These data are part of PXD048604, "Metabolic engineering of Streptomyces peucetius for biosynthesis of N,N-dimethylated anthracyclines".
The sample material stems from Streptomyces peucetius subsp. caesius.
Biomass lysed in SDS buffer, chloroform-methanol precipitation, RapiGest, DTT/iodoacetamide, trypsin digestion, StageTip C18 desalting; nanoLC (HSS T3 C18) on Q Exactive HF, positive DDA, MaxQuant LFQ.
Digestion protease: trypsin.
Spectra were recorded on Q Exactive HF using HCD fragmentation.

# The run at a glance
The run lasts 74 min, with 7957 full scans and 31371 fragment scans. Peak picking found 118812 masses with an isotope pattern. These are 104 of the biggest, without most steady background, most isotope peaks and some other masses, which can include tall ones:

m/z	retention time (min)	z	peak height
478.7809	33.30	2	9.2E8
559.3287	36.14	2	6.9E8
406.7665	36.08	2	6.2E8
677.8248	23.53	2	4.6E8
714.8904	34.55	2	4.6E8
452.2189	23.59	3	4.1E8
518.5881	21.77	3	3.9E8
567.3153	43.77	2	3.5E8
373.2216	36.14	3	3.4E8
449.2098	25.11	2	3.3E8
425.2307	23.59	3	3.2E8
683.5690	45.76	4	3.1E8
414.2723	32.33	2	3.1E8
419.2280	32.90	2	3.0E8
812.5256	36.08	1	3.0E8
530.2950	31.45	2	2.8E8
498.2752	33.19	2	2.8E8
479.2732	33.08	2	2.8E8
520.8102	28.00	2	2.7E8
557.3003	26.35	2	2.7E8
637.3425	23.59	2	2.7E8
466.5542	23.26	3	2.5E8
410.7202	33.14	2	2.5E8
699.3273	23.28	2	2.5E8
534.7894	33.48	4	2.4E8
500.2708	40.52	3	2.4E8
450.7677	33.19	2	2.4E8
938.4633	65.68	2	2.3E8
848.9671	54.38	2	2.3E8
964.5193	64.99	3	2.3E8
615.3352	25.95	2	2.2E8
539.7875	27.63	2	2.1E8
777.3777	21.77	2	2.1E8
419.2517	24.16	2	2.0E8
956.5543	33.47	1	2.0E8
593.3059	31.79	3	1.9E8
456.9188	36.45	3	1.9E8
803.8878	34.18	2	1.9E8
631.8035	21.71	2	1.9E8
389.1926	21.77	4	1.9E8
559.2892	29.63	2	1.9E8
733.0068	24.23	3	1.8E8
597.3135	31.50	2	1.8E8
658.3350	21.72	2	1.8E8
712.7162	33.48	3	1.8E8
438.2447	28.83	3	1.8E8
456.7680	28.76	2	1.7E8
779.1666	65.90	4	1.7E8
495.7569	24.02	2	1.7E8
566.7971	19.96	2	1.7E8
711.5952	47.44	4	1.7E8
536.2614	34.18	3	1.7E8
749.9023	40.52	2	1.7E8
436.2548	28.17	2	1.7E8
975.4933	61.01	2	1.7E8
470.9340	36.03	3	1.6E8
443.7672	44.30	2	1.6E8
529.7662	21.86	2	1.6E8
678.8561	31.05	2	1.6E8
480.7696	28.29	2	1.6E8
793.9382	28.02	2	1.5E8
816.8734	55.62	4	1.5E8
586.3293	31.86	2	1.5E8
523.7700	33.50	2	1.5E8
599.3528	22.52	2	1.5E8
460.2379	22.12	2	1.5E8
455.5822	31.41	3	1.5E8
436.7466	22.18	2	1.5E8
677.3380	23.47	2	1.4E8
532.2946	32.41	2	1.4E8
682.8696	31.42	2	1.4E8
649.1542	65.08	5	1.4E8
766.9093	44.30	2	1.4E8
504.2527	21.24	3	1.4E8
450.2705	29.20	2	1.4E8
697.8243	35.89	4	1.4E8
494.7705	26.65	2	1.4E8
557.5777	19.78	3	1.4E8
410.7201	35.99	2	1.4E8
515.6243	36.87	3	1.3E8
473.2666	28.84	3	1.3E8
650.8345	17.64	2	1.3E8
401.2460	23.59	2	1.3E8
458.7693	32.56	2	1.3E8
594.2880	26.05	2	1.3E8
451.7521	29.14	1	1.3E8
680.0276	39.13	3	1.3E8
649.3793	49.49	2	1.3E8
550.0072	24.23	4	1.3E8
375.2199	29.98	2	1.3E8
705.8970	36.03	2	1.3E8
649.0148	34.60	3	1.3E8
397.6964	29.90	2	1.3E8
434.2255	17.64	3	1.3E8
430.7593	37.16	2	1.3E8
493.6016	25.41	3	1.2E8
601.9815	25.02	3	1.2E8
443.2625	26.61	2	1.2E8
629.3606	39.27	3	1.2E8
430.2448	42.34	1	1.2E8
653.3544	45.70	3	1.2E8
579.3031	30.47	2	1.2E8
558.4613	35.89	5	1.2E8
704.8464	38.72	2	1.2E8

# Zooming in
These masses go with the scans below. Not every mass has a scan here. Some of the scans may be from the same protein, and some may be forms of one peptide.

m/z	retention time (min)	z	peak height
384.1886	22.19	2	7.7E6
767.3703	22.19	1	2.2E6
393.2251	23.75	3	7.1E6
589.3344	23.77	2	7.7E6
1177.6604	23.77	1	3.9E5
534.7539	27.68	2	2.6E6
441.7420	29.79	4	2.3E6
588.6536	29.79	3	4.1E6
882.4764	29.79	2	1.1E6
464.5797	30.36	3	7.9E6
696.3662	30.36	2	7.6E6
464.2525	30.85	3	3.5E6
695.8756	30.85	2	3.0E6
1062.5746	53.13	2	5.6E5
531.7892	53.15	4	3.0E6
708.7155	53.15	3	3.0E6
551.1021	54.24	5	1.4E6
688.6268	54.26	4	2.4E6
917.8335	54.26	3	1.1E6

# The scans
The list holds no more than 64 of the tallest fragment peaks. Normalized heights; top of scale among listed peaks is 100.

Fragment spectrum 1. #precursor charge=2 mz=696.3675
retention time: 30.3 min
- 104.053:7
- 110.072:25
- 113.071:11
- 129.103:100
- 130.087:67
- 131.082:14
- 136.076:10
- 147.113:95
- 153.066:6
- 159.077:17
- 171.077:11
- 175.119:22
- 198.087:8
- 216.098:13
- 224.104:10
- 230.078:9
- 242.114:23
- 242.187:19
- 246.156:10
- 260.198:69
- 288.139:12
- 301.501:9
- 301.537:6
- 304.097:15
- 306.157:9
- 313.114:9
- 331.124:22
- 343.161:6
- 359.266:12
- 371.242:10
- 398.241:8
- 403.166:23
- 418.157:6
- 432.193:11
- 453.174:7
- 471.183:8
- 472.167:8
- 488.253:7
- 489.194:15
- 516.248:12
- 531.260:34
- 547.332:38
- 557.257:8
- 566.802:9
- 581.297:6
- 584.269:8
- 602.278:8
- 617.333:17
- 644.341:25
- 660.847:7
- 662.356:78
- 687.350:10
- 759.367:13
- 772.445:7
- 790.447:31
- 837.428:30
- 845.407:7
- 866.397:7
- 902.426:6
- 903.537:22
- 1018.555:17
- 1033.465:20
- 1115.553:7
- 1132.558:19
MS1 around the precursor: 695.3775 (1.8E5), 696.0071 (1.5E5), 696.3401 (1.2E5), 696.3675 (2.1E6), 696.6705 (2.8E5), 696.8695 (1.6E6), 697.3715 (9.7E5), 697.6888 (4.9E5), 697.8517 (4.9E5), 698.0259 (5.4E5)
Peak labels: 147.113 = y1, 260.198 = y2, 359.266 = y3, 547.332 = y5, 662.356 = y6, 790.447 = y7, 903.537 = y8, 1018.555 = y9, 566.802 = y10^2, 617.333 = y11^2, 660.847 = y12^2, 159.077 = b2, 489.194 = b5, 602.278 = b6, 845.407 = b8, 902.426 = b9, 1033.465 = b10, 129.103 = y1-H2O, 130.087 = y1-NH3, 242.187 = y2-H2O, 242.114 = b3-H2O, 471.183 = b5-H2O, 472.167 = b5-NH3, 584.269 = b6-H2O, 131.082 = a2, 687.350 = precursor-H2O^2, 198.087 = int TN-H2O, 216.098 = int TN, 230.078 = int ND, 288.139 = int GMV, 304.097 = int N(deam)GM, 313.114 = int TND-H2O, 331.124 = int TND, 343.161 = int NDL, 403.166 = int N(deam)GMV, 418.157 = int STND, 432.193 = int KN(deam)GM, 104.053 = immonium M
Putative peptide: ASTNDLKN(deam)GMVLK
Confidence in the match: 0.99
Competing matches: none close

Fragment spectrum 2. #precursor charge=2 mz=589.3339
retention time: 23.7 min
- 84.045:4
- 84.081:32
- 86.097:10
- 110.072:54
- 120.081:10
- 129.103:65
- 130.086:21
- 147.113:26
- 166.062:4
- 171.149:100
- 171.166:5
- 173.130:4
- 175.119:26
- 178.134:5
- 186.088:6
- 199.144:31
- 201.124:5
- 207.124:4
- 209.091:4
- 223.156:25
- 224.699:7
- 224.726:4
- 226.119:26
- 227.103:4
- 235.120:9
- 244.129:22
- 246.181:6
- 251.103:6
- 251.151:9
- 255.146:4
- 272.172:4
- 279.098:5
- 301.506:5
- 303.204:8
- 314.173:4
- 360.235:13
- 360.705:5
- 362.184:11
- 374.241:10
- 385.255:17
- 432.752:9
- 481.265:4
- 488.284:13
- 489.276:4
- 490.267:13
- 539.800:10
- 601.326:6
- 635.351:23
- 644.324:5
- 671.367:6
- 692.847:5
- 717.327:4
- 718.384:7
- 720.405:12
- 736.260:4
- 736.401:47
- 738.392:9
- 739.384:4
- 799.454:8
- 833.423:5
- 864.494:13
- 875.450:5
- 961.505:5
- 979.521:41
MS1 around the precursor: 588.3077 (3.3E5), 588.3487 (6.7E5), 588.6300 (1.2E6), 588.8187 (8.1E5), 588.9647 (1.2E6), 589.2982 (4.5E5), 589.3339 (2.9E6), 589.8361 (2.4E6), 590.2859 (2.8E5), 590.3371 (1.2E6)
Peak labels: 147.113 = y1, 246.181 = y2, 303.204 = y3, 374.241 = y4, 488.284 = y5, 635.351 = y6, 736.401 = y7, 864.494 = y8, 432.752 = y8^2, 979.521 = y9, 490.267 = y9^2, 539.800 = y10^2, 199.144 = b2, 314.173 = b3, 129.103 = y1-H2O, 130.086 = y1-NH3, 718.384 = y7-H2O, 961.505 = y9-H2O, 481.265 = y9-H2O^2, 171.149 = a2, 186.088 = int NA, 244.129 = int DK, 84.081 = immonium K-NH3, 120.081 = immonium F
Putative peptide: VVDKTFNAGVK
Confidence in the match: 0.99
Competing matches: none close

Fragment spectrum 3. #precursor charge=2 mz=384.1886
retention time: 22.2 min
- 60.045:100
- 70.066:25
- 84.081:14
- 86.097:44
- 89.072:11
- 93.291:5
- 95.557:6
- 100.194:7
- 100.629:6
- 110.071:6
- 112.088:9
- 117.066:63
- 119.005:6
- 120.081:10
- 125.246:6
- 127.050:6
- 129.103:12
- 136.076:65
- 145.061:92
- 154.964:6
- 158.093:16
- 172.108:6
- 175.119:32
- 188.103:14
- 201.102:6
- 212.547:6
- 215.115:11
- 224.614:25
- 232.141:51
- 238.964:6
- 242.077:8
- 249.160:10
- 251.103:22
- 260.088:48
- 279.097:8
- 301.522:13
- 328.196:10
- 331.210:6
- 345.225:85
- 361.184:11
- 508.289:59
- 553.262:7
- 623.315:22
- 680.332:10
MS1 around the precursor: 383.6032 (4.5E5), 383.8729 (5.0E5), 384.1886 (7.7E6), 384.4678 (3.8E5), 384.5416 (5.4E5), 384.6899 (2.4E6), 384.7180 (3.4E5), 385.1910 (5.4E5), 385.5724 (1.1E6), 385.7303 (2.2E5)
Peak labels: 175.119 = y1, 232.141 = y2, 345.225 = y3, 508.289 = y4, 623.315 = y5, 680.332 = y6, 145.061 = b2, 260.088 = b3, 158.093 = y1-NH3, 215.115 = y2-NH3, 328.196 = y3-NH3, 127.050 = b2-H2O, 242.077 = b3-H2O, 60.045 = a1, 117.066 = a2, 251.103 = int DY-CO, 279.097 = int DY, 86.097 = immonium L/I, 112.088 = immonium R-NH3, 136.076 = immonium Y
Putative peptide: SGDYLGR
Confidence in the match: 0.99
Competing matches: none close

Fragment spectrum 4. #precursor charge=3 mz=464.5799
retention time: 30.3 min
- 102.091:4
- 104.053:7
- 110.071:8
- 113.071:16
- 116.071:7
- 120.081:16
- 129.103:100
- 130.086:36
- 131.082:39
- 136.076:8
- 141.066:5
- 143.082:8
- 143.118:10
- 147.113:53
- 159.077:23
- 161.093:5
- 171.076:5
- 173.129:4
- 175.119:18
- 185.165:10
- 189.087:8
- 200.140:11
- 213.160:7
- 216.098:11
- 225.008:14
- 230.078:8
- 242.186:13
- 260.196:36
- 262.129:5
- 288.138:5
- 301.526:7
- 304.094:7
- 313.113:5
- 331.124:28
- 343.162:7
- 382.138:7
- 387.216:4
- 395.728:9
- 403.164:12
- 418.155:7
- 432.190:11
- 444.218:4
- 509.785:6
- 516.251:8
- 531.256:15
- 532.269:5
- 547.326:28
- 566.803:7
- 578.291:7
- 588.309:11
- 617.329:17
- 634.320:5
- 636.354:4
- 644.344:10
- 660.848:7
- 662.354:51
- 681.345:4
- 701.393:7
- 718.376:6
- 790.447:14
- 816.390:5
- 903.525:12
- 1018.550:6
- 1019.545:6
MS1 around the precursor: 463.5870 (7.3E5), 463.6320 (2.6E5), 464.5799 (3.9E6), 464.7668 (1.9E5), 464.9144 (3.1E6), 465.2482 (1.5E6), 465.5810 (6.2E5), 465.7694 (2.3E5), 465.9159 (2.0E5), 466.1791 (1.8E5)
The same neutral mass as scan 1, in a different charge state and at about the same time. Recurring here: that scan's y5, y6, y7, y8, y9, y10^2, y11^2 and y12^2.
Peak labels: 147.113 = y1, 260.196 = y2, 547.326 = y5, 662.354 = y6, 790.447 = y7, 395.728 = y7^2, 903.525 = y8, 1018.550 = y9, 509.785 = y9^2, 566.803 = y10^2, 617.329 = y11^2, 660.848 = y12^2, 159.077 = b2, 129.103 = y1-H2O, 130.086 = y1-NH3, 242.186 = y2-H2O, 387.216 = y7-NH3^2, 141.066 = b2-H2O, 131.082 = a2, 161.093 = int ST-CO, 171.076 = int ST-H2O, 185.165 = int VL-CO, 189.087 = int ST, 213.160 = int VL, 216.098 = int TN, 230.078 = int ND, 288.138 = int GMV, 304.094 = int N(deam)GM, 313.113 = int TND-H2O, 331.124 = int TND, 343.162 = int NDL, 403.164 = int N(deam)GMV, 418.155 = int STND, 432.190 = int KN(deam)GM, 104.053 = immonium M, 1019.545 = y9 M+1
Putative peptide: ASTNDLKN(deam)GMVLK
Confidence in the match: 0.99
Competing matches: none close

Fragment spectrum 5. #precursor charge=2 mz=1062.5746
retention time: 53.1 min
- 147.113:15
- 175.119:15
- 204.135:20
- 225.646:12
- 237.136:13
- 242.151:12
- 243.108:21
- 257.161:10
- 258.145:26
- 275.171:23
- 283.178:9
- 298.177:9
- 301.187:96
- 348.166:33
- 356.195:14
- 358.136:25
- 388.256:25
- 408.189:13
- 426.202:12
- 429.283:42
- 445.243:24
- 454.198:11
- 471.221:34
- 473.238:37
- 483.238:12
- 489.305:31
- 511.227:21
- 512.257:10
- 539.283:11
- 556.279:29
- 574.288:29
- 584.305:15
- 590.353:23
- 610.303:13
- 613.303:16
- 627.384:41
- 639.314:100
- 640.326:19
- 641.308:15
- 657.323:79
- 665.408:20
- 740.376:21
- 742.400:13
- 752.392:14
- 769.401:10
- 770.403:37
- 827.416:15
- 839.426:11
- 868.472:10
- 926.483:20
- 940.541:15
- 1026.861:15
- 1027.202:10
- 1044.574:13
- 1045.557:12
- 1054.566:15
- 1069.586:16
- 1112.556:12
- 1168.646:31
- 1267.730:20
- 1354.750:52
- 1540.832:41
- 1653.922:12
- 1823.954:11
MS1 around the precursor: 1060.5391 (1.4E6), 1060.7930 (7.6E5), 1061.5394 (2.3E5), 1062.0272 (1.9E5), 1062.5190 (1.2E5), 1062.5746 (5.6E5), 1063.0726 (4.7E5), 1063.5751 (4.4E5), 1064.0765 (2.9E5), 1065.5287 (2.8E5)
Peak labels: 147.113 = y1, 204.135 = y2, 301.187 = y3, 429.283 = y4, 665.408 = y6, 940.541 = y8, 1069.586 = y9, 1168.646 = y10, 1267.730 = y11, 1354.750 = y12, 1540.832 = y13, 1653.922 = y14, 471.221 = b5, 584.305 = b6, 1823.954 = b16, 283.178 = y3-H2O, 454.198 = b5-NH3, 839.426 = b15-H2O^2, 258.145 = a3, 243.108 = int GGQ, 356.195 = int GGQL, 358.136 = int DGGQ
Putative peptide: LDGGQLWSVVEFQHVKPGK
Confidence in the match: 0.90
Competing matches: none close

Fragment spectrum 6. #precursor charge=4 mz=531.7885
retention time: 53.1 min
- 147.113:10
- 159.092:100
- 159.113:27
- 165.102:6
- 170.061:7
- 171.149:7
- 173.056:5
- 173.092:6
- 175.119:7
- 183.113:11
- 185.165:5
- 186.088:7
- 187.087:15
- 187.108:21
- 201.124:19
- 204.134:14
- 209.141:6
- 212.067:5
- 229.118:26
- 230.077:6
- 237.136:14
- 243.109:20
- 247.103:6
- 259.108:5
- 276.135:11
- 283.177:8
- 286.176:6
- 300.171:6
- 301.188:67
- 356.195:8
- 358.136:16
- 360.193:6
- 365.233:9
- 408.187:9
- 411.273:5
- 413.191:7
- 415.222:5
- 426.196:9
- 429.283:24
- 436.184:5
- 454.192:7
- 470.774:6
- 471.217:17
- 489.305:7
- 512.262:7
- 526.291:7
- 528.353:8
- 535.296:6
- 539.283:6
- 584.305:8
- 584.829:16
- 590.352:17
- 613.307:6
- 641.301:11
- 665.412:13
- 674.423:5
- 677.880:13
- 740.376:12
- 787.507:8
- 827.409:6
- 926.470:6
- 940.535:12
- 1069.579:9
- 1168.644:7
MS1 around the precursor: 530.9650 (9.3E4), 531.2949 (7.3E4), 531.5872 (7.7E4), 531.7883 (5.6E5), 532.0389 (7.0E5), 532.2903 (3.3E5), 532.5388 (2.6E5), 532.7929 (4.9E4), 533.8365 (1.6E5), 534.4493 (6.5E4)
The same neutral mass as scan 5, in a different charge state and at about the same time. Shared peaks include that scan's y1, y2, y3, y4, y6, y8, y9 and y10.
Peak labels: 147.113 = y1, 204.134 = y2, 301.188 = y3, 429.283 = y4, 528.353 = y5, 665.412 = y6, 940.535 = y8, 470.774 = y8^2, 1069.579 = y9, 535.296 = y9^2, 1168.644 = y10, 584.829 = y10^2, 677.880 = y12^2, 229.118 = b2, 471.217 = b5, 584.305 = b6, 187.108 = y2-NH3, 283.177 = y3-H2O, 411.273 = y4-H2O, 526.291 = y9-H2O^2, 454.192 = b5-NH3, 201.124 = a2, 173.056 = int DG, 186.088 = int GQ, 209.141 = int HV-CO, 230.077 = int DGG, 237.136 = int HV, 243.109 = int GGQ, 276.135 = int FQ, 286.176 = int SVV, 300.171 = int LW, 356.195 = int GGQL, 358.136 = int DGGQ, 365.233 = int HVK, 413.191 = int FQH, 415.222 = int SVVE, 512.262 = int FQHV, 159.092 = immonium W
Putative peptide: LDGGQLWSVVEFQHVKPGK
Confidence in the match: 0.99
Competing matches: none close

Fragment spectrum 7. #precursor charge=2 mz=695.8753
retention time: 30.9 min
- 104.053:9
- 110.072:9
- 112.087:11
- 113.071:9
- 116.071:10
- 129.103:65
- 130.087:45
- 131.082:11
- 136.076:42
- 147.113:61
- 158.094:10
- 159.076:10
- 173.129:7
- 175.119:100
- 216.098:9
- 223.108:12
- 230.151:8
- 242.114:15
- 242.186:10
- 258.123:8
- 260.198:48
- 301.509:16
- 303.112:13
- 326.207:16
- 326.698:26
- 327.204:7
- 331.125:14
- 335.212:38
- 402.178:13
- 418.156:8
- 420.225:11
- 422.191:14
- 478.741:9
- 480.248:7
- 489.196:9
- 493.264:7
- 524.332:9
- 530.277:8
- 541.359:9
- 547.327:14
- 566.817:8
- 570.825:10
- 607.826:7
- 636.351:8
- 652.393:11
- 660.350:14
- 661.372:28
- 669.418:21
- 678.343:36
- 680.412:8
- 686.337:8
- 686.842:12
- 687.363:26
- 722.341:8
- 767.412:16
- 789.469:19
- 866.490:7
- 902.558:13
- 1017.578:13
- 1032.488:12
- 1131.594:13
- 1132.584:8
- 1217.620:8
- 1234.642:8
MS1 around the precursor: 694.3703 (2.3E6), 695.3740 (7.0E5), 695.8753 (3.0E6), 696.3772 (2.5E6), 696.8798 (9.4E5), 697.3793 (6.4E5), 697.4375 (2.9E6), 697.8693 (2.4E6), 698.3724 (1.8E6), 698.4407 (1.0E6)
Against scan 4, this peptide measures about 0.98 Da lighter. Shared peaks include that scan's b2, y1, y2 and y5. Shifted by that mass, divided by the ion's charge: that scan's y6 to 661.372, y7 to 789.469, y8 to 902.558, y9 to 1017.578, y12^2 to 660.350.
Peak labels: 147.113 = y1, 260.198 = y2, 547.327 = y5, 661.372 = y6, 789.469 = y7, 902.558 = y8, 1017.578 = y9, 660.350 = y12^2, 159.076 = b2, 489.196 = b5, 1032.488 = b10, 129.103 = y1-H2O, 130.087 = y1-NH3, 242.186 = y2-H2O, 607.826 = y11-H2O^2, 242.114 = b3-H2O, 131.082 = a2, 687.363 = precursor-NH3^2, 303.112 = int NGM, 331.125 = int TND, 418.156 = int STND, 104.053 = immonium M
Putative peptide: ASTNDLKNGMVLK
Confidence in the match: 0.99
Competing matches: none close

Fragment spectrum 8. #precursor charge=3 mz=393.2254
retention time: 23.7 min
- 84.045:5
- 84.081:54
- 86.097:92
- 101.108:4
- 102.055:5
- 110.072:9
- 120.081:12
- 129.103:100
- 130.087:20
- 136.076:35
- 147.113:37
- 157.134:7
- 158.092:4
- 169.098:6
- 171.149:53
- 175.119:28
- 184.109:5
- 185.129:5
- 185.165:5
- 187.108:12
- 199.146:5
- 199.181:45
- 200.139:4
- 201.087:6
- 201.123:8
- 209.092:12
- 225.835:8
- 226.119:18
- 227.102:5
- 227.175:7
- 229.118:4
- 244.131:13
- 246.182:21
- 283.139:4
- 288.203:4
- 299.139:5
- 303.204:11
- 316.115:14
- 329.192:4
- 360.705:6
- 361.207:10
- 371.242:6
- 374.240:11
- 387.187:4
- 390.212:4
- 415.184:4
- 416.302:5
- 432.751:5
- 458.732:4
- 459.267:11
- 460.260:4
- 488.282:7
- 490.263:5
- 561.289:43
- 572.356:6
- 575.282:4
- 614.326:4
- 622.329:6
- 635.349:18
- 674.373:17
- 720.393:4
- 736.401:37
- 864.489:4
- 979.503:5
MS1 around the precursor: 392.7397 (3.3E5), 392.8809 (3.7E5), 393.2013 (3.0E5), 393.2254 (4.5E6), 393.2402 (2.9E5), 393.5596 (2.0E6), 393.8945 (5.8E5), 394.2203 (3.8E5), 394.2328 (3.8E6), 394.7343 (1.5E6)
The same neutral mass as scan 2, at another charge and at about the same time. Recurring here: that scan's y3, y4, y5, y6, y7, y8, y8^2 and y9^2.
Peak labels: 147.113 = y1, 246.182 = y2, 303.204 = y3, 374.240 = y4, 488.282 = y5, 635.349 = y6, 736.401 = y7, 864.489 = y8, 432.751 = y8^2, 490.263 = y9^2, 199.146 = b2, 129.103 = y1-H2O, 130.087 = y1-NH3, 171.149 = a2, 84.081 = immonium K-NH3, 101.108 = immonium K, 120.081 = immonium F
Putative peptide: VVDKTFNAGVK
Confidence in the match: 0.99
Competing matches: none close

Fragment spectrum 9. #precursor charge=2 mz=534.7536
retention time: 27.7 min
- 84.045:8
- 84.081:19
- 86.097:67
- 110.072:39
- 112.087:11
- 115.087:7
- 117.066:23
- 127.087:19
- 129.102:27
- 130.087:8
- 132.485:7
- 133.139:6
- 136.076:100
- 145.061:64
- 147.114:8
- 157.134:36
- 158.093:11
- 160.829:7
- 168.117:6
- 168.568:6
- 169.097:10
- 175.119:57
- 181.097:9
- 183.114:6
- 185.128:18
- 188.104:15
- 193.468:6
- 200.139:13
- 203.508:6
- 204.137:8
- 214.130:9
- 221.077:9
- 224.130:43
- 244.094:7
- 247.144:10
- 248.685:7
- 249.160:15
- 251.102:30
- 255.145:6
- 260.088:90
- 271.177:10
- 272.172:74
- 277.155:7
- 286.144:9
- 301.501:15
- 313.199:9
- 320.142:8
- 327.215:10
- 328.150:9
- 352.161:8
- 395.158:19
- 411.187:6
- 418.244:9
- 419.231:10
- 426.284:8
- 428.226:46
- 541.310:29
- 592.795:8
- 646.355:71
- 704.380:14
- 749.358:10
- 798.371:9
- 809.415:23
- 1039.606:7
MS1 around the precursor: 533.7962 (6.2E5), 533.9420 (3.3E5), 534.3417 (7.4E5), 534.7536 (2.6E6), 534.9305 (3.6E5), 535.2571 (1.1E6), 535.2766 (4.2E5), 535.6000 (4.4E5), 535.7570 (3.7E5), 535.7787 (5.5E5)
Relative to scan 3, this peptide measures about 301.13 Da heavier. The peaks in common include that scan's b2 and b3. Moved by the same mass: that scan's y3 to 646.355 (y6 here), y4 to 809.415 (y7 here).
Peak labels: 221.077 = y2, 320.142 = y3, 646.355 = y6, 809.415 = y7, 145.061 = b2, 260.088 = b3, 749.358 = b7, 117.066 = a2, 313.199 = int GRV, 327.215 = int LGR, 426.284 = int LGRV, 428.226 = int GRVN(deam), 86.097 = immonium L/I, 112.087 = immonium R-NH3, 136.076 = immonium Y
Putative peptide: SGDYLGRVN(deam)S
Confidence in the match: 0.95
Competing matches: none close

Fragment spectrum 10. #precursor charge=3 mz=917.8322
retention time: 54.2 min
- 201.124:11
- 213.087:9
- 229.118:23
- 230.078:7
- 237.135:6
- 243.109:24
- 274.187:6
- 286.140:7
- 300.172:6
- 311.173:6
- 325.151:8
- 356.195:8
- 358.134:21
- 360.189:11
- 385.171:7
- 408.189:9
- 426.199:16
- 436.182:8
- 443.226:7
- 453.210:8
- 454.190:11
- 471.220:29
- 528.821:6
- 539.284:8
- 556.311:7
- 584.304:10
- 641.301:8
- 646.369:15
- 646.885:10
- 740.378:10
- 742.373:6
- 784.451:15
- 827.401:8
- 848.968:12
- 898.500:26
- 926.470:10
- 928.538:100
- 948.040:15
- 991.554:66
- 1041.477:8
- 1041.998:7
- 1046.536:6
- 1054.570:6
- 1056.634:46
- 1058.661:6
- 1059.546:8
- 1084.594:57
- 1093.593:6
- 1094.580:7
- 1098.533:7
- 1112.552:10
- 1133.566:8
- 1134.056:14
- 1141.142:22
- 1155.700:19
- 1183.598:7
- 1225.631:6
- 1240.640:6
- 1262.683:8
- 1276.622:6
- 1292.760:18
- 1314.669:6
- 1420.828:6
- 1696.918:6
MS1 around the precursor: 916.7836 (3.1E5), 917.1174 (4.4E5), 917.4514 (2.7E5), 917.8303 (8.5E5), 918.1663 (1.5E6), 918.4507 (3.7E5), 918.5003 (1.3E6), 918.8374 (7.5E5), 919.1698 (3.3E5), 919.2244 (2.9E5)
Against scan 5, the neutral mass is about 627.34 Da heavier. Shared peaks include that scan's b5 and b6. Moved by the same mass: that scan's y3 to 928.538 (y9 here), y4 to 1056.634 (y10 here), y6 to 1292.760 (y12 here), y9 to 1696.918 (y15 here).
Peak labels: 274.187 = y2, 646.369 = y6, 928.538 = y9, 1056.634 = y10, 528.821 = y10^2, 1155.700 = y11, 1292.760 = y12, 646.885 = y12^2, 1420.828 = y13, 784.451 = y14^2, 1696.918 = y15, 848.968 = y15^2, 898.500 = y16^2, 948.040 = y17^2, 991.554 = y18^2, 1084.594 = y19^2, 1141.142 = y20^2, 229.118 = b2, 286.140 = b3, 471.220 = b5, 584.304 = b6, 325.151 = b4-H2O, 453.210 = b5-H2O, 454.190 = b5-NH3, 201.124 = a2, 443.226 = a5, 556.311 = a6, 230.078 = int DGG, 237.135 = int HV, 243.109 = int GGQ, 300.172 = int LW, 356.195 = int GGQL, 358.134 = int DGGQ
Putative peptide: LDGGQLWSVVEFQHVKPGKGPAFVR
Confidence in the match: 0.99
Competing matches: none close

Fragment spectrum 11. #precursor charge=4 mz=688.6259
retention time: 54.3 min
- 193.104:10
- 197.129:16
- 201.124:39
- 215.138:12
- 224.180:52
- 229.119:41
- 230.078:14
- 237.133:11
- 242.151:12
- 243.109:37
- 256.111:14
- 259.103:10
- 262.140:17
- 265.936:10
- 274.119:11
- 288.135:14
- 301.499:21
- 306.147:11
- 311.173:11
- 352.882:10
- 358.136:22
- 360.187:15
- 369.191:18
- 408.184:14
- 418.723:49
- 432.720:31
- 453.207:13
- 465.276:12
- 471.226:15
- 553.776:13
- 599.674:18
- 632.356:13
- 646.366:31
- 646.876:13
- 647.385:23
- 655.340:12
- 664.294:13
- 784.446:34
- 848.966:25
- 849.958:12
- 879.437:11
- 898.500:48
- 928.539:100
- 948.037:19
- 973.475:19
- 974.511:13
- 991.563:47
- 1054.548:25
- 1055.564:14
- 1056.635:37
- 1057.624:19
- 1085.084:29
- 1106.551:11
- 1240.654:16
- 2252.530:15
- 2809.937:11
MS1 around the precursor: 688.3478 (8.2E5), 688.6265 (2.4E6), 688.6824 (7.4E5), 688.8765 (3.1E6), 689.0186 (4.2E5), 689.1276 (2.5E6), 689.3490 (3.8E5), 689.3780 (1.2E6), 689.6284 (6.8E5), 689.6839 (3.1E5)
Same neutral mass as scan 10, in a different charge state and at about the same time. Shared peaks include scan 10's y9, y10, y12^2, y14^2, y15^2, y16^2, y17^2 and y18^2.
Peak labels: 646.366 = y6, 928.539 = y9, 1056.635 = y10, 352.882 = y10^3, 646.876 = y12^2, 784.446 = y14^2, 848.966 = y15^2, 898.500 = y16^2, 948.037 = y17^2, 632.356 = y17^3, 991.563 = y18^2, 229.119 = b2, 471.226 = b5, 1055.564 = b10, 453.207 = b5-H2O, 201.124 = a2, 230.078 = int DGG, 237.133 = int HV, 242.151 = int QL, 243.109 = int GGQ, 274.119 = int WS, 358.136 = int DGGQ
Putative peptide: LDGGQLWSVVEFQHVKPGKGPAFVR
Confidence in the match: 0.90
Competing matches: none close

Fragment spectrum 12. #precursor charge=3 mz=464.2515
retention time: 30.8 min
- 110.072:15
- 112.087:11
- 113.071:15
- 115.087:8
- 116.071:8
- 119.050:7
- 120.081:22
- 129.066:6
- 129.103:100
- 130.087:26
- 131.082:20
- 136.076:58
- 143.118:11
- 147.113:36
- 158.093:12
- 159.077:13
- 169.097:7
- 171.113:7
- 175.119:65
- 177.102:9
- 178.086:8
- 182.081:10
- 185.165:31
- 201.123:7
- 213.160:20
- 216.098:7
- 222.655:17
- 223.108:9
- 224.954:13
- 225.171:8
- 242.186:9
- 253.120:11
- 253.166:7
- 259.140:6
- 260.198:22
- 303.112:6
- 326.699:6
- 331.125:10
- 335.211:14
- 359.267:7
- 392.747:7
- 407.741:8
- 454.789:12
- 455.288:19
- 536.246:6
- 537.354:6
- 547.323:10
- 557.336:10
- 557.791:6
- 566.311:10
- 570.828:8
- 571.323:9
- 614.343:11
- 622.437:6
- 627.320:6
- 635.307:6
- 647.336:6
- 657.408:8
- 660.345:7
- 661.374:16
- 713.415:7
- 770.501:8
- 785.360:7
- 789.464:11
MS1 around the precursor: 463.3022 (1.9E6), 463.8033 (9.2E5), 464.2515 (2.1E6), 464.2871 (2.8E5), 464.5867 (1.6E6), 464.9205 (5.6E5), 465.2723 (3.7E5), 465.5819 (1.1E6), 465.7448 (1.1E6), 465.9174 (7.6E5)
The same neutral mass as scan 7, in a different charge state and at about the same time. The peaks in common include scan 7's b2, y1, y2, y5, y6, y7 and y12^2.
Peak labels: 147.113 = y1, 260.198 = y2, 359.267 = y3, 547.323 = y5, 661.374 = y6, 789.464 = y7, 566.311 = y10^2, 660.345 = y12^2, 159.077 = b2, 129.103 = y1-H2O, 130.087 = y1-NH3, 242.186 = y2-H2O, 557.791 = y10-NH3^2, 131.082 = a2, 303.112 = int NGM, 331.125 = int TND
Putative peptide: ASTNDLKNGMVLK
Confidence in the match: 0.99
Competing matches: none close

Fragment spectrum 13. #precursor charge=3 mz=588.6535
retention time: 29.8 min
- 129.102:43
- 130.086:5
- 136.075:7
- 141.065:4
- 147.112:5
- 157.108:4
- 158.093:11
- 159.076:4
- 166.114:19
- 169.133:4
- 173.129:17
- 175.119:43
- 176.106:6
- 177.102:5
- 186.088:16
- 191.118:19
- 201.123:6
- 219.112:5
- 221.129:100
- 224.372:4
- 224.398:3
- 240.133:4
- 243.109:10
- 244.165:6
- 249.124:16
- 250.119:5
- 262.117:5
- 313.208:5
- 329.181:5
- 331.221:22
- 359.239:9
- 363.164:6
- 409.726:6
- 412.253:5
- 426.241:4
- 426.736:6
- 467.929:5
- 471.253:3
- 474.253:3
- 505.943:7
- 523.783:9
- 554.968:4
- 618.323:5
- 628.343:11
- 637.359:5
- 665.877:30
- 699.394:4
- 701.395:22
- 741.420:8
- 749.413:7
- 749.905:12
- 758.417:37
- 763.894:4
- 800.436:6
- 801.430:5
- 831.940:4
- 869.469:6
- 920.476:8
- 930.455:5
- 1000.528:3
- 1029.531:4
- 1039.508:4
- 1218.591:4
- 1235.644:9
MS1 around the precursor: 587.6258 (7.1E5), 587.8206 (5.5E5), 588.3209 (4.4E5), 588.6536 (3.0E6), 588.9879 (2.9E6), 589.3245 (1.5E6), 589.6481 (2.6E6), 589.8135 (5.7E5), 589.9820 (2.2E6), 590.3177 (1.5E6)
Peak labels: 175.119 = y1, 331.221 = y2, 166.114 = y2^2, 409.726 = y7^2, 474.253 = y8^2, 523.783 = y9^2, 665.877 = y12^2, 701.395 = y13^2, 758.417 = y14^2, 554.968 = y15^3, 249.124 = b2, 363.164 = b3, 157.108 = y1-H2O, 158.093 = y1-NH3, 313.208 = y2-H2O, 699.394 = y6-H2O, 801.430 = y7-NH3, 749.413 = y14-H2O^2, 749.905 = y14-NH3^2, 800.436 = b8-NH3, 1029.531 = b10-H2O, 221.129 = a2, 173.129 = int TV-CO, 186.088 = int NA, 201.123 = int TV, 243.109 = int NAG, 262.117 = int FN
Putative peptide: TFNAGVKVETATVDRR
Confidence in the match: 0.99
Competing matches: none close

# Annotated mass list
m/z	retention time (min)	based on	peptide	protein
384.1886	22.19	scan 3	SGDYLGR	efp
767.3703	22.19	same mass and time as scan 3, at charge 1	SGDYLGR	efp
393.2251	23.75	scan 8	VVDKTFNAGVK	efp
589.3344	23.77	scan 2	VVDKTFNAGVK	efp
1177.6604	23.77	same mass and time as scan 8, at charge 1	VVDKTFNAGVK	efp
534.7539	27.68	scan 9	SGDYLGRVN(deam)S	efp
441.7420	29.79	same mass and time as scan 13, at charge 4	TFNAGVKVETATVDRR	efp
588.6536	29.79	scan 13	TFNAGVKVETATVDRR	efp
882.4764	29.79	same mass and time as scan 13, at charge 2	TFNAGVKVETATVDRR	efp
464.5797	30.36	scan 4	ASTNDLKN(deam)GMVLK	efp
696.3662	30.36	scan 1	ASTNDLKN(deam)GMVLK	efp
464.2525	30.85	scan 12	ASTNDLKNGMVLK	efp
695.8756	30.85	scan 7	ASTNDLKNGMVLK	efp
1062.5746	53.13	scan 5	LDGGQLWSVVEFQHVKPGK	efp
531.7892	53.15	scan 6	LDGGQLWSVVEFQHVKPGK	efp
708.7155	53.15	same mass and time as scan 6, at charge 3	LDGGQLWSVVEFQHVKPGK	efp
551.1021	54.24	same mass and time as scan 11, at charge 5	LDGGQLWSVVEFQHVKPGKGPAFVR	efp
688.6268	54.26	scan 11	LDGGQLWSVVEFQHVKPGKGPAFVR	efp
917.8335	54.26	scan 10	LDGGQLWSVVEFQHVKPGKGPAFVR	efp

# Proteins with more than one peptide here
- Scans 1, 2, 3, 4, 5, 6, 7, 8, 9, 10, 11, 12 and 13: 7 peptides of Elongation factor P (efp, A0ABY6I264). These scans cover residues 2-39, 50-69 and 179-188 of its 188 residues.